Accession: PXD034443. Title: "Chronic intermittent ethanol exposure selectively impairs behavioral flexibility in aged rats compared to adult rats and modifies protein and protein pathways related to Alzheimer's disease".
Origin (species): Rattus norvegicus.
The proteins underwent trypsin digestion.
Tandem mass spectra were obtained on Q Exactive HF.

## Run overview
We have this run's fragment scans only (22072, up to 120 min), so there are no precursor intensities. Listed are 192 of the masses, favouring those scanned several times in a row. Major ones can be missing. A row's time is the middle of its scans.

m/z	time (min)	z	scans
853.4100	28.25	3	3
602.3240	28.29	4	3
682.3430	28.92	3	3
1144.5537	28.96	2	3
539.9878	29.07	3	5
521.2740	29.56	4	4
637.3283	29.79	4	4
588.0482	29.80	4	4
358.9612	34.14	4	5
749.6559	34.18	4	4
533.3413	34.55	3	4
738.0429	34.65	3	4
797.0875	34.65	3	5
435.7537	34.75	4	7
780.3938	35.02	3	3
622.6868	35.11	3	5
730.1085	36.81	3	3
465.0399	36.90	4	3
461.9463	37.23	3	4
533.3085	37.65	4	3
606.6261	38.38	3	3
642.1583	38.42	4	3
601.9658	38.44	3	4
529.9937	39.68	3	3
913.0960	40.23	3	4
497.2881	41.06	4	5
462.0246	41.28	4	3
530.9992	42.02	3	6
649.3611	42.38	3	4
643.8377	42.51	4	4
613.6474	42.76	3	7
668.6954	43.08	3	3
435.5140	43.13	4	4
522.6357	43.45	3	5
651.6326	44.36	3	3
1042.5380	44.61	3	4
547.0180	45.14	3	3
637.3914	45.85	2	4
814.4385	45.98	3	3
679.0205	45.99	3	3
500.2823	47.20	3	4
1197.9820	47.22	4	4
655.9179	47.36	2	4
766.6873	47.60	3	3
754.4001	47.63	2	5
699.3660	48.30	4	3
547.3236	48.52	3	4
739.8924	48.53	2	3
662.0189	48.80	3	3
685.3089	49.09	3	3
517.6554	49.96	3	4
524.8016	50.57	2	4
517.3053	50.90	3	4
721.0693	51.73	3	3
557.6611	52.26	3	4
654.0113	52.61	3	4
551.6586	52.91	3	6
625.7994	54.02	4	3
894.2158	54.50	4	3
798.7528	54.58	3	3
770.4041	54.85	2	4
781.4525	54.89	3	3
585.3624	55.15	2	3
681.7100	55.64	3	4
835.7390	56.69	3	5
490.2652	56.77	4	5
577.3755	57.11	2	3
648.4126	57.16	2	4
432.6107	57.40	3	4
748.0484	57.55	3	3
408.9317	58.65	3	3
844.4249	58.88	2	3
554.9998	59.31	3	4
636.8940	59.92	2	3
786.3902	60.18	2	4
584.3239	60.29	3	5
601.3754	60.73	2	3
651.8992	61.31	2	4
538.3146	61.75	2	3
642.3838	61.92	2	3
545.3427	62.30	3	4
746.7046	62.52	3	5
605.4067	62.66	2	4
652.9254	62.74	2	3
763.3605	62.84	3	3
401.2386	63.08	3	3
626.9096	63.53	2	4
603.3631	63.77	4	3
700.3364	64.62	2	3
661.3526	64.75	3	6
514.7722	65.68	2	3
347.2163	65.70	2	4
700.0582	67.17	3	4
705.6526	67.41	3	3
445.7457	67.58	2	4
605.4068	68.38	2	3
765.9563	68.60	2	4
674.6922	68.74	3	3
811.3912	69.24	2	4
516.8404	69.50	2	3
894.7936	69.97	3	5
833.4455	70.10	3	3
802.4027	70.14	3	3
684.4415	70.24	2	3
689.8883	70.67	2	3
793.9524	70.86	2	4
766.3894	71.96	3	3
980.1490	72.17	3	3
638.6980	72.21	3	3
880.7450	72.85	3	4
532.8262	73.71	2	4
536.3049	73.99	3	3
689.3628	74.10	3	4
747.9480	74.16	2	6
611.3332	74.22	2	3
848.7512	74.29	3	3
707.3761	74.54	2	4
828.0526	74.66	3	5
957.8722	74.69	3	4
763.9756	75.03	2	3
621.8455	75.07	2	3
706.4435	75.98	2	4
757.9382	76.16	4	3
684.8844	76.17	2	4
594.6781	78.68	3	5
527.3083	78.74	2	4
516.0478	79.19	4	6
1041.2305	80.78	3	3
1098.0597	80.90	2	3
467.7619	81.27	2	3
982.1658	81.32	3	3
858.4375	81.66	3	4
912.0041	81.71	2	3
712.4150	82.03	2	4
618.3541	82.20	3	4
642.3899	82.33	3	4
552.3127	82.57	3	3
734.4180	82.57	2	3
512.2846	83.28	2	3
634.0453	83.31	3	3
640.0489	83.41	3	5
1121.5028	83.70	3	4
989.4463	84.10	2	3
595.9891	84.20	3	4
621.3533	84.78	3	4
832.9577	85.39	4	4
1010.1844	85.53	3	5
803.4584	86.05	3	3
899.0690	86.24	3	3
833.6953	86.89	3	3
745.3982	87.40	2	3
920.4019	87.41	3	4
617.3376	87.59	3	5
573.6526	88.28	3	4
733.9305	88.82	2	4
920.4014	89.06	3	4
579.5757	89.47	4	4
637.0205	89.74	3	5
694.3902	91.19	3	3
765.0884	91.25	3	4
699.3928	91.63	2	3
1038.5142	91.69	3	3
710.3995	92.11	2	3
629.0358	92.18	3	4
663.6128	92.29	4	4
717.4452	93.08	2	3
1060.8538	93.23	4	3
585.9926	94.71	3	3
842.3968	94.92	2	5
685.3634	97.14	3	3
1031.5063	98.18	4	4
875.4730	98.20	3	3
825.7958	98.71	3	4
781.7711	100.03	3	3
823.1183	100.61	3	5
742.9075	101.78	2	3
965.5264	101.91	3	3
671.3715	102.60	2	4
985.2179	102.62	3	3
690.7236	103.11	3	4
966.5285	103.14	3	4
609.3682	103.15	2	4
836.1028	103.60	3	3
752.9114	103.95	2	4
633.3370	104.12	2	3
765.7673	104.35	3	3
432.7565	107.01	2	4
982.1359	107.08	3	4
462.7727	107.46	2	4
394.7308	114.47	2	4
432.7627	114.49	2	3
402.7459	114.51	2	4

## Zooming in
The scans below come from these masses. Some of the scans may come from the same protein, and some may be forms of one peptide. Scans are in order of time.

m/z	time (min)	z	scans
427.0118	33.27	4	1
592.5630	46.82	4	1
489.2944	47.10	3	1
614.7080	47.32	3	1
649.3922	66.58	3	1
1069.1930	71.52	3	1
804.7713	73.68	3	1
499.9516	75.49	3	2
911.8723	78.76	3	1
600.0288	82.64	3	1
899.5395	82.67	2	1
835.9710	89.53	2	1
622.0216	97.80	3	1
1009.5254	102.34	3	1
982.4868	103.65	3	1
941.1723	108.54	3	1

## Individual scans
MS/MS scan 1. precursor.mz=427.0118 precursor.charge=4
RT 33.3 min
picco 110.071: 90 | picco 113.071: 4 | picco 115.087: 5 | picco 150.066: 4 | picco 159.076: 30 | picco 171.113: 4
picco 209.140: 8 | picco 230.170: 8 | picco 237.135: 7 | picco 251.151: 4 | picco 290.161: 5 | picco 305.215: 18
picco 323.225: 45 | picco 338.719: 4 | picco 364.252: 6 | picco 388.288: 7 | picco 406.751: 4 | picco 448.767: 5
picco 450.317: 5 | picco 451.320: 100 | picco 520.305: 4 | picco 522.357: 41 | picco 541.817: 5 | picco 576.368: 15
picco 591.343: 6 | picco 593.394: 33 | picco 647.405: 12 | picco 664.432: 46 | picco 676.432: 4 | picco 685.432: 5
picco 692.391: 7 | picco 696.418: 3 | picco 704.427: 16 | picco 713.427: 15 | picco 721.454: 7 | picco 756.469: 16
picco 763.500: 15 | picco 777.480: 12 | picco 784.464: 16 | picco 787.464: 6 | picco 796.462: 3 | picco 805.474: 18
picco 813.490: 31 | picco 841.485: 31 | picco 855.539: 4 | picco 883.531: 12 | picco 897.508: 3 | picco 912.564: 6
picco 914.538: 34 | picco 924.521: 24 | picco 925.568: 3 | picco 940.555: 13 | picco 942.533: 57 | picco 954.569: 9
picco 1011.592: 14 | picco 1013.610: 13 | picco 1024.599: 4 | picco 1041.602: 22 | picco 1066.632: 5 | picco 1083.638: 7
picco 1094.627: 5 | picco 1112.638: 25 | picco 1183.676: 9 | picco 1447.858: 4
Best hit: [TMTpro]-SGATALHVAAAK[TMTpro]
Confidence: 95%
Protein: Protein phosphatase 1 regulatory subunit (Ppp1r12b, A6ICC9)
Labelled peaks: 451.320 y_1 | 110.071 imm(H) | 942.533 b_7 | 664.432 y_4 | 522.357 y_2 | 914.538 a_7 | 593.394 y_3 | 1112.638 b_9 | 924.521 b_7-H2O | 1041.602 b_8 | 805.474 b_6 | 305.215 tag ion | 576.368 y_3-NH3 | 763.500 y_5 | 1013.610 a_8 | 777.480 a_6 | 647.405 y_4-NH3 | 883.531 y_6-NH3 | 1183.676 b_10 | 209.140 int HV-CO | 692.391 b_5 | 237.135 int HV | 364.252 a_1 | 787.464 b_6-H2O | 1094.627 b_9-H2O | 520.305 b_3 | 251.151 int LH | 171.113 int VA

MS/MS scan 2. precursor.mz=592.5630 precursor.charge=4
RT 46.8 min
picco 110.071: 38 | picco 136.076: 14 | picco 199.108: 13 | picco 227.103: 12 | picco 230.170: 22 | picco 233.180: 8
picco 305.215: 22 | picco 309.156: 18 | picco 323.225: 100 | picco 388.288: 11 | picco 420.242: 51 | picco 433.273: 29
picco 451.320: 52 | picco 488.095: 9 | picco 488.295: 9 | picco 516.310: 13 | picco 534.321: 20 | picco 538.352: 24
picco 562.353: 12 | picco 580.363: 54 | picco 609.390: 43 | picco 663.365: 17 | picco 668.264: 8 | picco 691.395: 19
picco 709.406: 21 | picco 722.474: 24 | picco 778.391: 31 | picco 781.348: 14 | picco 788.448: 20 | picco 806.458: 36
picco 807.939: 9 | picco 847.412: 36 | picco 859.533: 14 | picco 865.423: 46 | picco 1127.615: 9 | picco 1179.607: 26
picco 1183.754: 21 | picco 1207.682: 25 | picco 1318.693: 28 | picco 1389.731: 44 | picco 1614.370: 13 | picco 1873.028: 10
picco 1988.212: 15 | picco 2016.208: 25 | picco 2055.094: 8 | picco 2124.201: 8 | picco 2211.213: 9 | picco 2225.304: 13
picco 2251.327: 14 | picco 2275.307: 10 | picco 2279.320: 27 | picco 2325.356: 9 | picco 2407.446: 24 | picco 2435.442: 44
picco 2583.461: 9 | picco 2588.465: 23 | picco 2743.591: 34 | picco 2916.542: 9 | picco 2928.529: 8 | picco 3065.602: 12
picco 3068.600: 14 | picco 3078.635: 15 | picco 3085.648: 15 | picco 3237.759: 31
Best hit: [TMTpro]-QTEDSLASEQDHLASK[TMTpro]
Confidence: 99%
Protein: Kinectin 1 (Ktn1, A0A8I6A4W2)
Labelled peaks: 451.320 y_1 | 865.423 b_5 | 1389.731 y_10 | 609.390 y_3 | 110.071 imm(H) | 847.412 b_5-H2O | 778.391 b_4 | 433.273 b_1 | 1318.693 y_9 | 538.352 y_2 | 722.474 y_4 | 305.215 tag ion | 534.321 b_2 | 663.365 b_3 | 859.533 y_5 | 516.310 b_2-H2O

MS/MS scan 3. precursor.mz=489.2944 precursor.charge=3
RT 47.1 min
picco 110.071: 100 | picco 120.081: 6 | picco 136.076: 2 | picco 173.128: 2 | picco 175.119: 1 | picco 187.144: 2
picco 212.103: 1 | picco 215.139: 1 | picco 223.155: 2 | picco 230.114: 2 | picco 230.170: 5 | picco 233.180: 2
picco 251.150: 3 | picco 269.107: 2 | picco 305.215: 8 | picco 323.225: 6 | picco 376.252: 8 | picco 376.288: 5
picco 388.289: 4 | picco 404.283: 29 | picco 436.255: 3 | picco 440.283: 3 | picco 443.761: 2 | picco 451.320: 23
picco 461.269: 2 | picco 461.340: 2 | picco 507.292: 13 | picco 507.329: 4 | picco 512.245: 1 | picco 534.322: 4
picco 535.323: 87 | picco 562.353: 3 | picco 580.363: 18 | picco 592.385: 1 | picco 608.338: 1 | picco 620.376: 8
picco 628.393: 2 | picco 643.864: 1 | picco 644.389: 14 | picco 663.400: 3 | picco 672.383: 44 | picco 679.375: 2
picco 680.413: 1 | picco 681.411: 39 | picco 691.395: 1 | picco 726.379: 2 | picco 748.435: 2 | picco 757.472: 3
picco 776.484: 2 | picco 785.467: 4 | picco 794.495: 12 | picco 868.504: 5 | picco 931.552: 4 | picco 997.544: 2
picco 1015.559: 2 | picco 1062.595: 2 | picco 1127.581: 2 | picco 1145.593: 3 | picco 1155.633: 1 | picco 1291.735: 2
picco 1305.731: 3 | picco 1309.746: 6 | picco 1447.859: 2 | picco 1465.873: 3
Best hit: [TMTpro]-VMHLTEK[TMTpro]
Confidence: 99%
Protein: ATP-dependent 6-phosphofructokinase, platelet type (Pfkp, P47860)
Labelled peaks: 110.071 imm(H) | 535.323 b_2 | 672.383 b_3 | 681.411 y_3 | 404.283 b_1 | 451.320 y_1 | 580.363 y_2 | 644.389 a_3 | 794.495 y_4 | 305.215 tag ion | 868.504 b_5-H2O | 376.288 a_1 | 785.467 b_4 | 507.329 a_2 | 931.552 y_5 | 757.472 a_4 | 562.353 y_2-H2O | 1465.873 precursor | 251.150 int HL | 663.400 y_3-H2O | 269.107 int MH | 223.155 int HL-CO | 443.761 b_5²⁺ | 1015.559 b_6 | 776.484 y_4-H2O | 187.144 int LT-CO | 1062.595 y_6 | 997.544 b_6-H2O | 215.139 int LT

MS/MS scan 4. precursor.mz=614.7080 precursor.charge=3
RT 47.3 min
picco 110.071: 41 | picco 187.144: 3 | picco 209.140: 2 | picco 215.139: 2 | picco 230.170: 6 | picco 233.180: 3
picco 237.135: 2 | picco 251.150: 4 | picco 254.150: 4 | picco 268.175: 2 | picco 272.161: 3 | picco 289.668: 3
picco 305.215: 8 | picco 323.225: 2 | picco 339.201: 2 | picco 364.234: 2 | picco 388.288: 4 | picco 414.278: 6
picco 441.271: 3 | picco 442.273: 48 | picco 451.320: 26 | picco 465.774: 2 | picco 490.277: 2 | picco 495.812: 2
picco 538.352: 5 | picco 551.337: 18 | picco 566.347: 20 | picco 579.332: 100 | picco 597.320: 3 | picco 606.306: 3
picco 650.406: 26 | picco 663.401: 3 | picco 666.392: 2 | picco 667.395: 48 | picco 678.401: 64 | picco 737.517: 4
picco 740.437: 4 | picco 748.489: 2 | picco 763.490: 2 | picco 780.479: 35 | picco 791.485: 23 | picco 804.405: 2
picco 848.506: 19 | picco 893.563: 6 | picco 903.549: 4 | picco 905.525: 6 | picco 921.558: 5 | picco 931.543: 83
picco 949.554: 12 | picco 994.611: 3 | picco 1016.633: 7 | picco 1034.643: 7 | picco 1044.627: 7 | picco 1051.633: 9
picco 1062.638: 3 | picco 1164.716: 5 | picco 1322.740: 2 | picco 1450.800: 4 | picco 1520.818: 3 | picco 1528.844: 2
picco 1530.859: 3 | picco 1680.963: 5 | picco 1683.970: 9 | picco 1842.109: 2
Best hit: [TMTpro]-HHVLGTIITDK[TMTpro]
Confidence: 99%
Protein: Nodal modulator 1 (Nomo1, D3ZSA9)
Labelled peaks: 579.332 b_2 | 931.543 b_6-H2O | 678.401 b_3 | 667.395 y_3 | 442.273 b_1 | 110.071 imm(H) | 780.479 y_4 | 650.406 a_3 | 451.320 y_1 | 791.485 b_4 | 566.347 y_2 | 848.506 b_5 | 551.337 a_2 | 949.554 b_6 | 1051.633 y_7 | 305.215 tag ion | 1044.627 b_7-H2O | 1034.643 a_7 | 893.563 y_5 | 414.278 a_1 | 1164.716 y_8 | 921.558 precursor²⁺ | 254.150 int LGT-H2O | 1062.638 b_7 | 994.611 y_6 | 187.144 int TI-CO | 272.161 int LGT | 763.490 a_4 | 209.140 int HV-CO | 1842.109 precursor | 215.139 int TI | 237.135 int HV

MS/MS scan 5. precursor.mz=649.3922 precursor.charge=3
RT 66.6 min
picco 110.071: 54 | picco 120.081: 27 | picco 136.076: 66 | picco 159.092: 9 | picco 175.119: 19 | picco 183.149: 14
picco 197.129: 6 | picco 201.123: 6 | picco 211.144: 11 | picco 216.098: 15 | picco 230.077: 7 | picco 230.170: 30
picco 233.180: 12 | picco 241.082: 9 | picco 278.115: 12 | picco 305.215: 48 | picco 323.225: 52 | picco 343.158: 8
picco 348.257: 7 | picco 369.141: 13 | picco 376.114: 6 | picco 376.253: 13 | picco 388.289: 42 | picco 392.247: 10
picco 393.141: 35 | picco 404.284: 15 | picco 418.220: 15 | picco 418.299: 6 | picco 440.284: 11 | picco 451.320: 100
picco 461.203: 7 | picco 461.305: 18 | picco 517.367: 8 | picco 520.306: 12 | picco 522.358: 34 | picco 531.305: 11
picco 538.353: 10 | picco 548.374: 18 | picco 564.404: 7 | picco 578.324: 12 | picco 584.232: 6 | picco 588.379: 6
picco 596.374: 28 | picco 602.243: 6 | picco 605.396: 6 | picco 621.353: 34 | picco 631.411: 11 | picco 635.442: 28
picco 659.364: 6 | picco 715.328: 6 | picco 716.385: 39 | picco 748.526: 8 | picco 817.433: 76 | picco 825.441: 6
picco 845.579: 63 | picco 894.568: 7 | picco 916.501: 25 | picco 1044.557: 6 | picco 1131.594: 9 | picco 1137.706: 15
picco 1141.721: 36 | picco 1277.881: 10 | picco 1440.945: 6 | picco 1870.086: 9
Best hit: YNDIYK[TMTpro]PLLAK[TMTpro]
Confidence: 99%
Protein: Nucleosome assembly protein 1-like 5 (Nap1l5, Q5PPG6)
Labelled peaks: 451.320 y_1 | 136.076 imm(Y) | 845.579 y_5 | 305.215 tag ion | 393.141 b_3 | 522.358 y_2 | 635.442 y_3 | 278.115 b_2 | 1277.881 y_6 | 748.526 y_4 | 1440.945 y_7 | 376.114 b_3-NH3

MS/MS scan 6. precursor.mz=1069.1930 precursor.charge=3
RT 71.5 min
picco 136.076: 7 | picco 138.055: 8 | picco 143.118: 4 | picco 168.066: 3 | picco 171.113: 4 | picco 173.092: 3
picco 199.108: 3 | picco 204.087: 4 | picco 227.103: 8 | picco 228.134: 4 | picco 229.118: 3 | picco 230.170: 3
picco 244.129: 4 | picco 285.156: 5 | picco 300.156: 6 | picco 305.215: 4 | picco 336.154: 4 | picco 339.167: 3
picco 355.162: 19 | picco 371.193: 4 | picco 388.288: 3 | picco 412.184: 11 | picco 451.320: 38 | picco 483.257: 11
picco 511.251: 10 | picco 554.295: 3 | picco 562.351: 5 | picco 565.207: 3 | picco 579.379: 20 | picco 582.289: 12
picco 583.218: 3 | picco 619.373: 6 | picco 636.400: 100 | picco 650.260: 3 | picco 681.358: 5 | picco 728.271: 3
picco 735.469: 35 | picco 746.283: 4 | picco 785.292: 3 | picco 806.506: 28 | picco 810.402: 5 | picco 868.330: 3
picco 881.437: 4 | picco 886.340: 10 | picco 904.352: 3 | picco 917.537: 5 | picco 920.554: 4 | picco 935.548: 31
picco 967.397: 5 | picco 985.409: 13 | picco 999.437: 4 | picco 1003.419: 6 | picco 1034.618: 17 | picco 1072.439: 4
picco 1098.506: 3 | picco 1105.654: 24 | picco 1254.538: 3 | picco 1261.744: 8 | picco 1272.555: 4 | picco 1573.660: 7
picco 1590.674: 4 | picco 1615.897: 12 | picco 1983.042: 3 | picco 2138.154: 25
Best hit: TAYSC[Carbamidomethyl]YGTVSSLNGEPEQGVAVEAVGQK[TMTpro]
Confidence: 99%
Protein: Nodal modulator 1 (Nomo1, D3ZSA9)
Labelled peaks: 636.400 y_3 | 451.320 y_1 | 735.469 y_4 | 935.548 y_6 | 806.506 y_5 | 1105.654 y_8 | 579.379 y_2 | 355.162 int PEQ | 1034.618 y_7 | 985.409 b_9-H2O | 1615.897 y_13 | 582.289 int PEQGVA | 412.184 int PEQG | 511.251 int PEQGV | 886.340 b_8-H2O | 1261.744 y_10 | 227.103 int EP | 1573.660 b_15-NH3 | 136.076 imm(Y) | 1003.419 b_9 | 300.156 int AVE | 619.373 y_3-NH3 | 917.537 y_6-H2O | 562.351 y_2-NH3 | 285.156 int LNG | 371.193 int AVEA | 171.113 int VA | 305.215 tag ion | 143.118 int VA-CO | 1590.674 b_15 | 1072.439 b_10-H2O | 746.283 b_6 | 228.134 int LN | 336.154 b_3 | 1272.555 b_12-H2O | 785.292 b_7-H2O | 199.108 int EP-CO | 565.207 b_5-H2O | 229.118 int VE | 728.271 b_6-H2O | 583.218 b_5 | 173.092 b_2 | 904.352 b_8

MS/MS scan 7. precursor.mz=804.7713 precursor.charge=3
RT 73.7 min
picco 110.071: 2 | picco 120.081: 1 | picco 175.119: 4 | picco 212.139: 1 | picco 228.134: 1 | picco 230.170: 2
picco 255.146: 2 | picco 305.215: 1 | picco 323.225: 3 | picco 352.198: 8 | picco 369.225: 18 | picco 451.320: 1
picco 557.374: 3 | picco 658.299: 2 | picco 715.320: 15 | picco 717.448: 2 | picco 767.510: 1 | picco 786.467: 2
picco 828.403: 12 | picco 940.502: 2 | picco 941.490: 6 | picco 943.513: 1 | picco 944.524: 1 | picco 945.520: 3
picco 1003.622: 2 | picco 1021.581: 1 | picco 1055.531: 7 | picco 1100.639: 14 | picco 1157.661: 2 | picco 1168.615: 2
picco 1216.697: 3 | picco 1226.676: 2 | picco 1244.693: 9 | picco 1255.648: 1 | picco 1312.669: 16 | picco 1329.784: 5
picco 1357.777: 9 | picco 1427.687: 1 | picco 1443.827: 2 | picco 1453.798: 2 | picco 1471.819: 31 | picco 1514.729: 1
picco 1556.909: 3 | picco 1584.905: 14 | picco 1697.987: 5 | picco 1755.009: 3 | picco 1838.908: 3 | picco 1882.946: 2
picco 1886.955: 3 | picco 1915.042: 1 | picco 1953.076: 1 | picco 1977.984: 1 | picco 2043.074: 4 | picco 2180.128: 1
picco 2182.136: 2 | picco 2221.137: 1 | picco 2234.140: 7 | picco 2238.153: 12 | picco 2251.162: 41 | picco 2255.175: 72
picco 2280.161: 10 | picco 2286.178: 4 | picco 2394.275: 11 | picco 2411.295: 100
Best hit: [TMTpro]-IRPLNSDGSLNLLGC[Carbamidomethyl]EPPR
Confidence: 99%
Protein: Serine/threonine-protein kinase MRCK beta (Cdc42bpb, Q7TT49)
Labelled peaks: 1471.819 b_11 | 369.225 y_3 | 1312.669 y_12 | 715.320 y_6 | 1584.905 b_12 | 1100.639 b_7 | 828.403 y_7 | 1244.693 b_9 | 1357.777 b_10 | 352.198 y_3-NH3 | 1055.531 y_9 | 941.490 y_8 | 1697.987 b_13 | 1329.784 a_10 | 175.119 y_1 | 1838.908 y_17 | 1556.909 a_12 | 1216.697 a_9 | 1755.009 b_14 | 557.374 b_2-NH3 | 1443.827 a_11 | 255.146 y_2-NH3 | 1168.615 y_10 | 1157.661 b_8 | 1453.798 b_11-H2O | 658.299 y_5 | 1226.676 b_9-H2O | 1514.729 y_14 | 767.510 b_4-NH3 | 1977.984 y_18-NH3 | 1427.687 y_13 | 305.215 tag ion | 1255.648 y_11 | 228.134 int LN | 1915.042 b_15

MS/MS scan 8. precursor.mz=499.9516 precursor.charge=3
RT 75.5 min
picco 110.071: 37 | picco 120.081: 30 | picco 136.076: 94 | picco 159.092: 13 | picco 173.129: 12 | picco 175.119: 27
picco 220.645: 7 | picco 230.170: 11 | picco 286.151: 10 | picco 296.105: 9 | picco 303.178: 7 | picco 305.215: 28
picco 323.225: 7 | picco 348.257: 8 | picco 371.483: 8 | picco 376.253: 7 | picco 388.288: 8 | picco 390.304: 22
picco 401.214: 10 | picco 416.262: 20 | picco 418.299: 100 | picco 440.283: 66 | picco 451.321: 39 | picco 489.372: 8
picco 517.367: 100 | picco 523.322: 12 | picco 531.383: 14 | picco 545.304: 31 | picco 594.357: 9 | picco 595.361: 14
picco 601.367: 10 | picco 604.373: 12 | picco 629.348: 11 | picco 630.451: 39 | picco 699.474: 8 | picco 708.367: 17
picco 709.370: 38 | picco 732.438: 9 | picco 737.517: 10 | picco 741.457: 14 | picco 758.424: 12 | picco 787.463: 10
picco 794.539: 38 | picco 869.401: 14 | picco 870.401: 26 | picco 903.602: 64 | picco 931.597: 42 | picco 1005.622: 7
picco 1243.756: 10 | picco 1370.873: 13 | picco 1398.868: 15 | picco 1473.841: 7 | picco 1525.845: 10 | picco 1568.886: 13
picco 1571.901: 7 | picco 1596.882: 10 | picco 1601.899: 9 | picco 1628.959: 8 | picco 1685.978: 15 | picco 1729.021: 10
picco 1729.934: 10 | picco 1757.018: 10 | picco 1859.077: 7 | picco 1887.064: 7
Best hit: [TMTpro]-LVLC[Carbamidomethyl]YEIQR
Confidence: 99%
Protein: Serine/threonine-protein kinase MRCK beta (Cdc42bpb, Q7TT49)
Labelled peaks: 418.299 b_1 | 517.367 b_2 | 136.076 imm(Y) | 630.451 b_3 | 545.304 y_4 | 305.215 tag ion | 175.119 y_1 | 390.304 a_1 | 416.262 y_3 | 708.367 y_5 | 286.151 y_2-NH3 | 489.372 a_2 | 303.178 y_2

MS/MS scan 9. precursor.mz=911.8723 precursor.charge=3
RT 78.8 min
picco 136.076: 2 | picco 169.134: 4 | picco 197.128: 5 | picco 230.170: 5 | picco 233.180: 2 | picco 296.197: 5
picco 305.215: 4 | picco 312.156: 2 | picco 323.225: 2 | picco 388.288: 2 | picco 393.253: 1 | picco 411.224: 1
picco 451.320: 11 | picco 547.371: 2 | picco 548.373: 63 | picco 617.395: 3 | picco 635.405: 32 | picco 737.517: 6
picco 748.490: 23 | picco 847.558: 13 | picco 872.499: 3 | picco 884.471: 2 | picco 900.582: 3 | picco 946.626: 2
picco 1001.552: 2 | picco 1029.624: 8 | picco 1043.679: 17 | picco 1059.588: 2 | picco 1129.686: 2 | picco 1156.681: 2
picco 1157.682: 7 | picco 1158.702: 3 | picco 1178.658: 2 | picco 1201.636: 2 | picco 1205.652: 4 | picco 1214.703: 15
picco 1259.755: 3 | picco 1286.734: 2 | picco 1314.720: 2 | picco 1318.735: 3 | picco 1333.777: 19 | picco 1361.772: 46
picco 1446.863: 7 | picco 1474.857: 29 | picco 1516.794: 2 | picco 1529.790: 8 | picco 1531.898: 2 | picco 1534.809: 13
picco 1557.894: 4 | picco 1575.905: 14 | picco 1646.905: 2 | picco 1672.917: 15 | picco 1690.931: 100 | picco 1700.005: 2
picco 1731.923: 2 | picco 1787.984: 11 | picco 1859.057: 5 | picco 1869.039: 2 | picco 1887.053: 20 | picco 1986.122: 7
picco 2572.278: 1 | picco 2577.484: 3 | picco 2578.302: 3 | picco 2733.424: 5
Best hit: [TMTpro]-K[TMTpro]YEQGFITDPVVLSPK[TMTpro]
Confidence: 99%
Protein: Inosine-5'-monophosphate dehydrogenase 2 (Impdh2, E9PU28)
Labelled peaks: 1690.931 b_9 | 548.373 y_2 | 1361.772 b_6 | 635.405 y_3 | 1474.857 b_7 | 748.490 y_4 | 1887.053 b_11 | 1333.777 a_6 | 1043.679 y_7 | 1672.917 b_9-H2O | 1214.703 b_5 | 1575.905 b_8 | 847.558 y_5 | 451.320 y_1 | 1787.984 b_10 | 1029.624 b_3 | 1986.122 b_12 | 1157.682 b_4 | 1446.863 a_7 | 737.517 b_1 | 197.128 int PV | 1859.057 a_11 | 296.197 int PVV | 169.134 int PV-CO | 1557.894 b_8-H2O | 305.215 tag ion | 900.582 b_2 | 617.395 y_3-H2O | 1158.702 y_8 | 1259.755 y_9 | 312.156 int DPV | 946.626 y_6 | 1129.686 a_4 | 1869.039 b_11-H2O | 136.076 imm(Y) | 411.224 int DPVV

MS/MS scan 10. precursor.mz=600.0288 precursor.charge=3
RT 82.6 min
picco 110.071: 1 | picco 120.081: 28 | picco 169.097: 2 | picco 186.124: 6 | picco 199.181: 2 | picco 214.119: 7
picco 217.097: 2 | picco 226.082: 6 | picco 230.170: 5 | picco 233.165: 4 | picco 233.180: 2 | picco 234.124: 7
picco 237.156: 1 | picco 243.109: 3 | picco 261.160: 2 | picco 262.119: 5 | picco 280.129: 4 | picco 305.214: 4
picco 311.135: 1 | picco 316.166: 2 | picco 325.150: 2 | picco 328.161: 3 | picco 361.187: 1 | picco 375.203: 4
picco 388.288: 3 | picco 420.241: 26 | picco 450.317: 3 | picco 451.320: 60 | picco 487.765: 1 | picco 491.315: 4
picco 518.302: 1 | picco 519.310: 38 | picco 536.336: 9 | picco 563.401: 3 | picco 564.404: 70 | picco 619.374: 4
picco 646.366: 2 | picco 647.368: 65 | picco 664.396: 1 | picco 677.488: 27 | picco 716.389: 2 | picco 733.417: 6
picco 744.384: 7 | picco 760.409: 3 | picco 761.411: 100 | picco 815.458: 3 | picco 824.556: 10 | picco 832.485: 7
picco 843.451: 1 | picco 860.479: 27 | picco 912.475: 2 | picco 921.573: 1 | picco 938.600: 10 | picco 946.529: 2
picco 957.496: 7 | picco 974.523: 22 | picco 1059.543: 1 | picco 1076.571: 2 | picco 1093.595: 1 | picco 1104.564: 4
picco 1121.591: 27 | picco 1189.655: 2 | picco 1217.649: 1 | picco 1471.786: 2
Best hit: [TMTpro]-DVQNVNFLLK[TMTpro]
Confidence: 99%
Protein: Kinectin 1 (Ktn1, A0A8I6A4W2)
Labelled peaks: 761.411 b_4 | 564.404 y_2 | 647.368 b_3 | 451.320 y_1 | 519.310 b_2 | 120.081 imm(F) | 860.479 b_5 | 1121.591 b_7 | 677.488 y_3 | 420.241 b_1 | 974.523 b_6 | 824.556 y_4 | 938.600 y_5 | 234.124 int NF-CO | 957.496 b_6-NH3 | 832.485 a_5 | 744.384 b_4-NH3 | 214.119 int NV | 733.417 a_4 | 186.124 int NV-CO | 262.119 int NF | 1104.564 b_7-NH3 | 305.214 tag ion | 233.165 int FL-CO | 375.203 int NFL | 619.374 a_3 | 491.315 a_2 | 243.109 int QN | 328.161 int NVN | 946.529 a_6 | 261.160 int FL | 921.573 y_5-NH3 | 1217.649 b_8-NH3 | 843.451 b_5-NH3 | 361.187 int VNF | 1093.595 a_7

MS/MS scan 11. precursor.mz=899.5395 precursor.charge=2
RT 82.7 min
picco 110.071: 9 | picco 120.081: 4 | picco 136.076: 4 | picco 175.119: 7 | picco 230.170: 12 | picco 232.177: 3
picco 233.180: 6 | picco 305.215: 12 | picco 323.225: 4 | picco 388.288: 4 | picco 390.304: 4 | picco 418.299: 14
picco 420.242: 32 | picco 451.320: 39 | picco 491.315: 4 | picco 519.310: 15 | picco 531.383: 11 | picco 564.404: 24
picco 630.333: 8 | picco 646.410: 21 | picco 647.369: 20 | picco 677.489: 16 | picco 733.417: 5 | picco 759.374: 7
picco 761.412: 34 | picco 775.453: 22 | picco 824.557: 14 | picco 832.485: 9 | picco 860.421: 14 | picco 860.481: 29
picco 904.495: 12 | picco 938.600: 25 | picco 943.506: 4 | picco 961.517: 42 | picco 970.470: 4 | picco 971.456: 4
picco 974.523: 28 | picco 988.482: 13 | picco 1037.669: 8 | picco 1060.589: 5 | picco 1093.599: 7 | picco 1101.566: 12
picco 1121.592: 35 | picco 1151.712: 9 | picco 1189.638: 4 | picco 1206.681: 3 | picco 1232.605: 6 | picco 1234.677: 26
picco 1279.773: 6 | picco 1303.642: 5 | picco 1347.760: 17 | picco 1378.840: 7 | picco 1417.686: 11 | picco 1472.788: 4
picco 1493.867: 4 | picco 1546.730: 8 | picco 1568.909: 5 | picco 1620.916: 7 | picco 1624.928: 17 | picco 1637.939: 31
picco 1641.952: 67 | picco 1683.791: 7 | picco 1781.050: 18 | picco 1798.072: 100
Same neutral mass as scan 10, at another charge and at about the same time. Recurring here: that scan's b_5, b_6, b_7, y_1, y_2, y_3, y_4 and y_5.
Best hit: [TMTpro]-DVQNVNFLLK[TMTpro]
Confidence: 99%
Protein: Kinectin 1 (Ktn1, A0A8I6A4W2)
Labelled peaks: 1798.072 precursor | 451.320 y_1 | 1121.592 b_7 | 761.412 b_4 | 420.242 b_1 | 860.481 b_5 | 974.523 b_6 | 1234.677 b_8 | 938.600 y_5 | 564.404 y_2 | 647.369 b_3 | 1347.760 b_9 | 677.489 y_3 | 519.310 b_2 | 824.557 y_4 | 305.215 tag ion | 1151.712 y_7 | 832.485 a_5 | 1037.669 y_6 | 1093.599 a_7 | 1378.840 y_9 | 1279.773 y_8 | 733.417 a_4 | 491.315 a_2 | 120.081 imm(F) | 1206.681 a_8

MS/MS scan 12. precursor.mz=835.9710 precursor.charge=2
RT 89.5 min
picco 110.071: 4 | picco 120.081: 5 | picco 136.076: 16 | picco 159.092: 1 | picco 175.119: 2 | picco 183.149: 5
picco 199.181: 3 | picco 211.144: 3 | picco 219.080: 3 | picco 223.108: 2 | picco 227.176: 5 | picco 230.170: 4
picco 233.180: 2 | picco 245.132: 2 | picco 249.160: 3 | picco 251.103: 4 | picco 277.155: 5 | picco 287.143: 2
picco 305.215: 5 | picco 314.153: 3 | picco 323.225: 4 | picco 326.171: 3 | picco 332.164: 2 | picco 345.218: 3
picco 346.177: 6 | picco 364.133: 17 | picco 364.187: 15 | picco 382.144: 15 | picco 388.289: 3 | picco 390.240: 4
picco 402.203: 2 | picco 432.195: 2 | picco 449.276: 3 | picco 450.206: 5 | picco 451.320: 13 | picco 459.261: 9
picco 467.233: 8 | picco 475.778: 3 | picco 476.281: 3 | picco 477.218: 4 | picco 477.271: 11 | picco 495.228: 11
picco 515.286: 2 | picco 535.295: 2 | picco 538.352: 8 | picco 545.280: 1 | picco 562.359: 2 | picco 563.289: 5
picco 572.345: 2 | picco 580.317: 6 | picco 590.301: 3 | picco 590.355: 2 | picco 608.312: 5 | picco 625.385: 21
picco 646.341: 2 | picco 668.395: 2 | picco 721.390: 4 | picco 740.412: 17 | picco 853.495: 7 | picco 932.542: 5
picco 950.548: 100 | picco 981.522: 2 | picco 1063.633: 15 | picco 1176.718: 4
Best hit: MSYLLLPLDSSK[TMTpro]
Confidence: 99%
Protein: SET binding factor 1 (Sbf1, M0RAP5)
Labelled peaks: 950.548 y_6 | 625.385 y_3 | 364.133 b_3-H2O | 740.412 y_4 | 136.076 imm(Y) | 1063.633 y_7 | 382.144 b_3 | 364.187 int SYL | 451.320 y_1 | 477.271 int SYLL | 495.228 b_4 | 538.352 y_2 | 467.233 a_4 | 853.495 y_5 | 346.177 int SYL-H2O | 580.317 a_5 | 227.176 int LL | 277.155 int YL | 183.149 int LP-CO | 608.312 b_5 | 305.215 tag ion | 932.542 y_6-H2O | 477.218 b_4-H2O | 251.103 int SY | 390.240 int YLL | 1176.718 y_8 | 721.390 b_6 | 590.301 b_5-H2O | 249.160 int YL-CO | 326.171 int PLD | 476.281 y_6²⁺ iso1 | 475.778 y_6²⁺ | 199.181 int LL-CO | 211.144 int LP | 219.080 b_2 | 223.108 int SY-CO

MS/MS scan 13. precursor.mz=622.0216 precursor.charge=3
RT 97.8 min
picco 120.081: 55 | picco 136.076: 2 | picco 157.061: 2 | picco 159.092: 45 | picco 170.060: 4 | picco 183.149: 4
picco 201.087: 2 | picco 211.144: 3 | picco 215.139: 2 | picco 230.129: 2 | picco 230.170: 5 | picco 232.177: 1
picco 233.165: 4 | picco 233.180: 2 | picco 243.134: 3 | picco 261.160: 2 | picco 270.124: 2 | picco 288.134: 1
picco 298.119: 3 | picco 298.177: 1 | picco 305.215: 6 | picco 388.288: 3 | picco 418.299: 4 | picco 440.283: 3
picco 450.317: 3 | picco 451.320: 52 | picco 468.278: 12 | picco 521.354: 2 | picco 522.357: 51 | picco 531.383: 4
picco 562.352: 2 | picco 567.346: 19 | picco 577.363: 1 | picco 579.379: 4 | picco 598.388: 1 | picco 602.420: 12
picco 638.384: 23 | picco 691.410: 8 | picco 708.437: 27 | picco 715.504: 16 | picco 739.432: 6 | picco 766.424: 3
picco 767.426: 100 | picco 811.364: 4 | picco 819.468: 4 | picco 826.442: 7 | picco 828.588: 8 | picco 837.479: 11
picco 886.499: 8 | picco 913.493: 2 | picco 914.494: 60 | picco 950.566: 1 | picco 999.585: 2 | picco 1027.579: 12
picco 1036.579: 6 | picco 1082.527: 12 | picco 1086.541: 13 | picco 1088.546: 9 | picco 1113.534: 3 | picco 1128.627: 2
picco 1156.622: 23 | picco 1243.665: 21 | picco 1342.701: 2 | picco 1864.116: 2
Best hit: [TMTpro]-YVAEFLEWAK[TMTpro]
Confidence: 99%
Protein: Serine/threonine-protein kinase MRCK beta (Cdc42bpb, Q7TT49)
Labelled peaks: 767.426 b_4 | 914.494 b_5 | 120.081 imm(F) | 451.320 y_1 | 522.357 y_2 | 159.092 imm(W) | 708.437 y_3 | 1156.622 b_7 | 638.384 b_3 | 567.346 b_2 | 1027.579 b_6 | 468.278 b_1 | 837.479 y_4 | 886.499 a_5 | 691.410 y_3-NH3 | 305.215 tag ion | 739.432 a_4 | 819.468 y_4-H2O | 233.165 int FL-CO | 440.283 a_1 | 243.134 int LE | 1128.627 a_7 | 261.160 int FL | 201.087 int AE | 136.076 imm(Y) | 1342.701 b_8 | 999.585 a_6 | 215.139 int LE-CO | 950.566 y_5

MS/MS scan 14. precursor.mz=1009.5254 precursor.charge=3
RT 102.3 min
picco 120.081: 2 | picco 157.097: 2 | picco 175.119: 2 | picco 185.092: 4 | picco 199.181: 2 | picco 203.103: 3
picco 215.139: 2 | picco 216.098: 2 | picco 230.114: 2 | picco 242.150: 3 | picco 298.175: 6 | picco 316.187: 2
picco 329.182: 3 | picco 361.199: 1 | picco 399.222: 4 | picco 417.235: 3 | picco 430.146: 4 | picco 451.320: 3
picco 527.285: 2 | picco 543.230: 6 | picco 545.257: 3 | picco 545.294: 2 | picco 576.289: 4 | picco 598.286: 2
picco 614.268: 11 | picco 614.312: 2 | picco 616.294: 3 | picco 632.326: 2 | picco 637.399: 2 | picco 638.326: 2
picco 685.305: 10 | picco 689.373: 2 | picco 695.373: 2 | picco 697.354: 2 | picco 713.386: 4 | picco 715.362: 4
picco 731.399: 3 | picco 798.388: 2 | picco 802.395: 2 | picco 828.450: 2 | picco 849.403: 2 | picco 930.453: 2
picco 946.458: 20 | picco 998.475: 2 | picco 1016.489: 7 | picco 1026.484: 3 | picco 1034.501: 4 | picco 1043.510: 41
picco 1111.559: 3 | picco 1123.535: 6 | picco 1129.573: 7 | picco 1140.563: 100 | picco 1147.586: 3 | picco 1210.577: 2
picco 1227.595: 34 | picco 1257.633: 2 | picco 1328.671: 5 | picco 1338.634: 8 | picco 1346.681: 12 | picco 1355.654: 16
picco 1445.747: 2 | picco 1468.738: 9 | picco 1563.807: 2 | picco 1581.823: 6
Best hit: TTLTQSVSESLQAVLLQSPPPC[Carbamidomethyl]ISQWR
Confidence: 99%
Protein: UMP-CMP kinase 2, mitochondrial (Cmpk2, D3ZC63)
Labelled peaks: 1140.563 y_9 | 1043.510 y_8 | 1227.595 y_10 | 946.458 y_7 | 1355.654 y_11 | 1346.681 b_13 | 1468.738 y_12 | 1338.634 y_11-NH3 | 1129.573 b_11-H2O | 1016.489 b_10-H2O | 298.175 b_3-H2O | 1123.535 y_9-NH3 | 1581.823 y_13 | 1328.671 b_13-H2O | 576.289 y_4 | 1034.501 b_10 | 713.386 b_7-H2O | 185.092 b_2-H2O | 399.222 b_4-H2O | 242.150 int LQ | 329.182 int SLQ | 731.399 b_7 | 1026.484 y_8-NH3 | 203.103 b_2 | 1147.586 b_11 | 417.235 b_4 | 849.403 y_6 | 689.373 y_5 | 175.119 y_1 | 1210.577 y_10-NH3 | 216.098 int QS | 1445.747 b_14 | 527.285 b_5-H2O | 545.294 b_5 | 1257.633 b_12-H2O | 215.139 int TL | 230.114 int TQ | 632.326 b_6 | 1563.807 y_13-H2O | 316.187 b_3 | 361.199 y_2

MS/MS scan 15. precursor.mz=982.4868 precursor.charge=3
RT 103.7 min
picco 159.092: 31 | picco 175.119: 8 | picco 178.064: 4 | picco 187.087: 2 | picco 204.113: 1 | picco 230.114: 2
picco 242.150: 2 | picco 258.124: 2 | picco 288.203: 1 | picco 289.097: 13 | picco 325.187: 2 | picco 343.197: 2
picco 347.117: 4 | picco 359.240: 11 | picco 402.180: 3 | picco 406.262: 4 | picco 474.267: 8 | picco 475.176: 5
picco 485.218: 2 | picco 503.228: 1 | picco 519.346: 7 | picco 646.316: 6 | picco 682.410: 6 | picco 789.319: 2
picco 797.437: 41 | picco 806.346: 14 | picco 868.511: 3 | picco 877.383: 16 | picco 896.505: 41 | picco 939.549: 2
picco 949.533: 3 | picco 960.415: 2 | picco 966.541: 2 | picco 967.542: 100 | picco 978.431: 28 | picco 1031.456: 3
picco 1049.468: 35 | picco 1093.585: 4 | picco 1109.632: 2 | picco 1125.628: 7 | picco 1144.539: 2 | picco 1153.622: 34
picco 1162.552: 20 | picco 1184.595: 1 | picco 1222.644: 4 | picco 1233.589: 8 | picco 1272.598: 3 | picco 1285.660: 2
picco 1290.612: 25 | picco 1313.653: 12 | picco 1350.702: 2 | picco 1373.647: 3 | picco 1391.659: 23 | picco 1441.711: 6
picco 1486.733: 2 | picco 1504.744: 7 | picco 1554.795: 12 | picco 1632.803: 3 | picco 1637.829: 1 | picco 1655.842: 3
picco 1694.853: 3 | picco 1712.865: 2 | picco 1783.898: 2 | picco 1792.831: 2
Best hit: [TMTpro]-TIYDVAWC[Carbamidomethyl]QLTGALATAC[Carbamidomethyl]GDDAIR
Confidence: 99%
Protein: Probable cytosolic iron-sulfur protein assembly protein CIAO1 (Ciao1, Q5M7T1)
Labelled peaks: 967.542 b_6 | 896.505 b_5 | 797.437 b_4 | 1049.468 y_10 | 1153.622 b_7 | 159.092 imm(W) | 978.431 y_9 | 1290.612 y_13 | 1391.659 y_14 | 1162.552 y_11 | 877.383 y_8 | 806.346 y_7 | 289.097 int C[Carbamidomethyl]Q | 1313.653 b_8 | 1554.795 b_10 | 359.240 y_3 | 1233.589 y_12 | 175.119 y_1 | 474.267 y_4 | 519.346 b_2 | 1125.628 a_7 | 1504.744 y_15 | 646.316 y_6 | 1441.711 b_9 | 682.410 b_3 | 475.176 int WC[Carbamidomethyl]Q | 406.262 b_1 | 347.117 int WC[Carbamidomethyl] | 1694.853 b_12-H2O | 1031.456 y_10-H2O | 949.533 b_6-H2O | 1655.842 b_11 | 1272.598 y_13-H2O | 402.180 int C[Carbamidomethyl]QL | 1373.647 y_14-H2O | 868.511 a_5 | 1632.803 y_16 | 258.124 int AW | 1144.539 y_11-H2O | 343.197 int QLT | 325.187 int QLT-H2O | 242.150 int QL | 1285.660 a_8 | 230.114 int TGA | 960.415 y_9-H2O | 939.549 a_6 | 1712.865 b_12 | 1792.831 y_17 | 789.319 y_7-NH3 | 1486.733 y_15-H2O | 1783.898 b_13 | 1637.829 b_11-H2O | 503.228 int C[Carbamidomethyl]QLT | 288.203 y_2

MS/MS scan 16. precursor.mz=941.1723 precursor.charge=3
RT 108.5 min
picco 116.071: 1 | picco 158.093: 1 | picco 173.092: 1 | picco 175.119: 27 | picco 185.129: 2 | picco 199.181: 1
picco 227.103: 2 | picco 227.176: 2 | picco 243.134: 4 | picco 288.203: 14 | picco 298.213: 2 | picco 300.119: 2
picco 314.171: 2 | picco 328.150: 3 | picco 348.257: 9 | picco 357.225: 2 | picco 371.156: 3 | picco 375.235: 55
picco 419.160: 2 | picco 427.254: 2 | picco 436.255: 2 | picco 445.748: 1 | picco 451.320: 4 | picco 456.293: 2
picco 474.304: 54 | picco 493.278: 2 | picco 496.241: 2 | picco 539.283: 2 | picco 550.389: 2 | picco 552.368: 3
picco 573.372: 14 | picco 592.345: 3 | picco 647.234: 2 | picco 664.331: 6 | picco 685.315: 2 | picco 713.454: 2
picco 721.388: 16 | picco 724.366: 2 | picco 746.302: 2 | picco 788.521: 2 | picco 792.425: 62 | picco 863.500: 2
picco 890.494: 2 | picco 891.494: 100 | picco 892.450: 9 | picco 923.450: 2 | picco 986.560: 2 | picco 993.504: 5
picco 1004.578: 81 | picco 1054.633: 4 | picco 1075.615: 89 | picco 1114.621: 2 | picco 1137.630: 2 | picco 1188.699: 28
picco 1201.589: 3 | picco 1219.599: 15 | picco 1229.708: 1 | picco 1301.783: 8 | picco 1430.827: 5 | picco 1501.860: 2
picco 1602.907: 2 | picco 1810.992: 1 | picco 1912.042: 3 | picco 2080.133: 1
Best hit: [TMTpro]-MGVEAVLALLEATPETPAC[Trioxidation]VVSLR
Confidence: 90%
Protein: ATP-dependent 6-phosphofructokinase, platelet type (Pfkp, P47860)
Labelled peaks: 891.494 b_6 | 1075.615 b_8 | 1004.578 b_7 | 792.425 b_5 | 375.235 y_3 | 474.304 y_4 | 1188.699 b_9 | 175.119 y_1 | 721.388 b_4 | 1219.599 y_11 | 573.372 y_5 | 288.203 y_2 | 892.450 y_8 | 1301.783 b_10 | 1430.827 b_11 | 993.504 y_9 | 243.134 int LE | 592.345 b_3 | 1201.589 y_11-H2O | 328.150 int TPE | 1912.042 b_16-H2O | 419.160 int PAC[Trioxidation]V | 357.225 y_3-H2O | 724.366 y_6 | 1602.907 b_13 | 436.255 b_1 | 185.129 int LA | 647.234 int PETPAC[Trioxidation] | 227.176 int LL | 298.213 int LAL | 863.500 a_6 | 986.560 b_7-H2O | 493.278 b_2 | 427.254 int ALLE | 314.171 int LEA | 1501.860 b_12 | 227.103 int PE | 456.293 y_4-H2O | 496.241 int PETPA | 1810.992 b_15-H2O | 199.181 int LL-CO | 2080.133 b_18-H2O | 158.093 y_1-NH3 | 173.092 int AT

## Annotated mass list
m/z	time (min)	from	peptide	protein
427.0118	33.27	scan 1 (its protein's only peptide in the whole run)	[TMTpro]-SGATALHVAAAK[TMTpro]	Ppp1r12b (rests on one peptide)
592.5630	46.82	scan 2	[TMTpro]-QTEDSLASEQDHLASK[TMTpro]	Ktn1
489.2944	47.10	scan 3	[TMTpro]-VMHLTEK[TMTpro]	Pfkp
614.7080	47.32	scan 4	[TMTpro]-HHVLGTIITDK[TMTpro]	Nomo1
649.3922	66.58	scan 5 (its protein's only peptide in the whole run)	YNDIYK[TMTpro]PLLAK[TMTpro]	Nap1l5 (rests on one peptide)
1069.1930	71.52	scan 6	TAYSC[Carbamidomethyl]YGTVSSLNGEPEQGVAVEAVGQK[TMTpro]	Nomo1
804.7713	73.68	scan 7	[TMTpro]-IRPLNSDGSLNLLGC[Carbamidomethyl]EPPR	Cdc42bpb
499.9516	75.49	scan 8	[TMTpro]-LVLC[Carbamidomethyl]YEIQR	Cdc42bpb
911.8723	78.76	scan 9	[TMTpro]-K[TMTpro]YEQGFITDPVVLSPK[TMTpro]	Impdh2
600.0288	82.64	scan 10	[TMTpro]-DVQNVNFLLK[TMTpro]	Ktn1
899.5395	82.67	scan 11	[TMTpro]-DVQNVNFLLK[TMTpro]	Ktn1
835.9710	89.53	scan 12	MSYLLLPLDSSK[TMTpro]	Sbf1
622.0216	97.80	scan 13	[TMTpro]-YVAEFLEWAK[TMTpro]	Cdc42bpb
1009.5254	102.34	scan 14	TTLTQSVSESLQAVLLQSPPPC[Carbamidomethyl]ISQWR	Cmpk2
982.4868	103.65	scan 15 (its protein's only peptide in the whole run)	[TMTpro]-TIYDVAWC[Carbamidomethyl]QLTGALATAC[Carbamidomethyl]GDDAIR	Ciao1 (rests on one peptide)
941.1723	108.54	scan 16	[TMTpro]-MGVEAVLALLEATPETPAC[Trioxidation]VVSLR	Pfkp

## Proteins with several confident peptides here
- Scans 2, 10 and 11: 2 peptides of Kinectin 1 (Ktn1, A0A8I6A4W2). These scans cover residues 620-635 and 641-650 of its 1325 residues.
- Scans 3 and 16: 2 peptides of ATP-dependent 6-phosphofructokinase, platelet type (Pfkp, P47860). These scans cover residues 325-348 and 619-625 of its 788 residues.
- Scans 4 and 6: 2 peptides of Nodal modulator 1 (Nomo1, D3ZSA9). These scans cover residues 658-668 and 951-978 of its 1230 residues.
- Scans 7, 8 and 13: 3 peptides of Serine/threonine-protein kinase MRCK beta (Cdc42bpb, Q7TT49). These scans cover residues 51-60, 1353-1361 and 1505-1523 of its 1713 residues.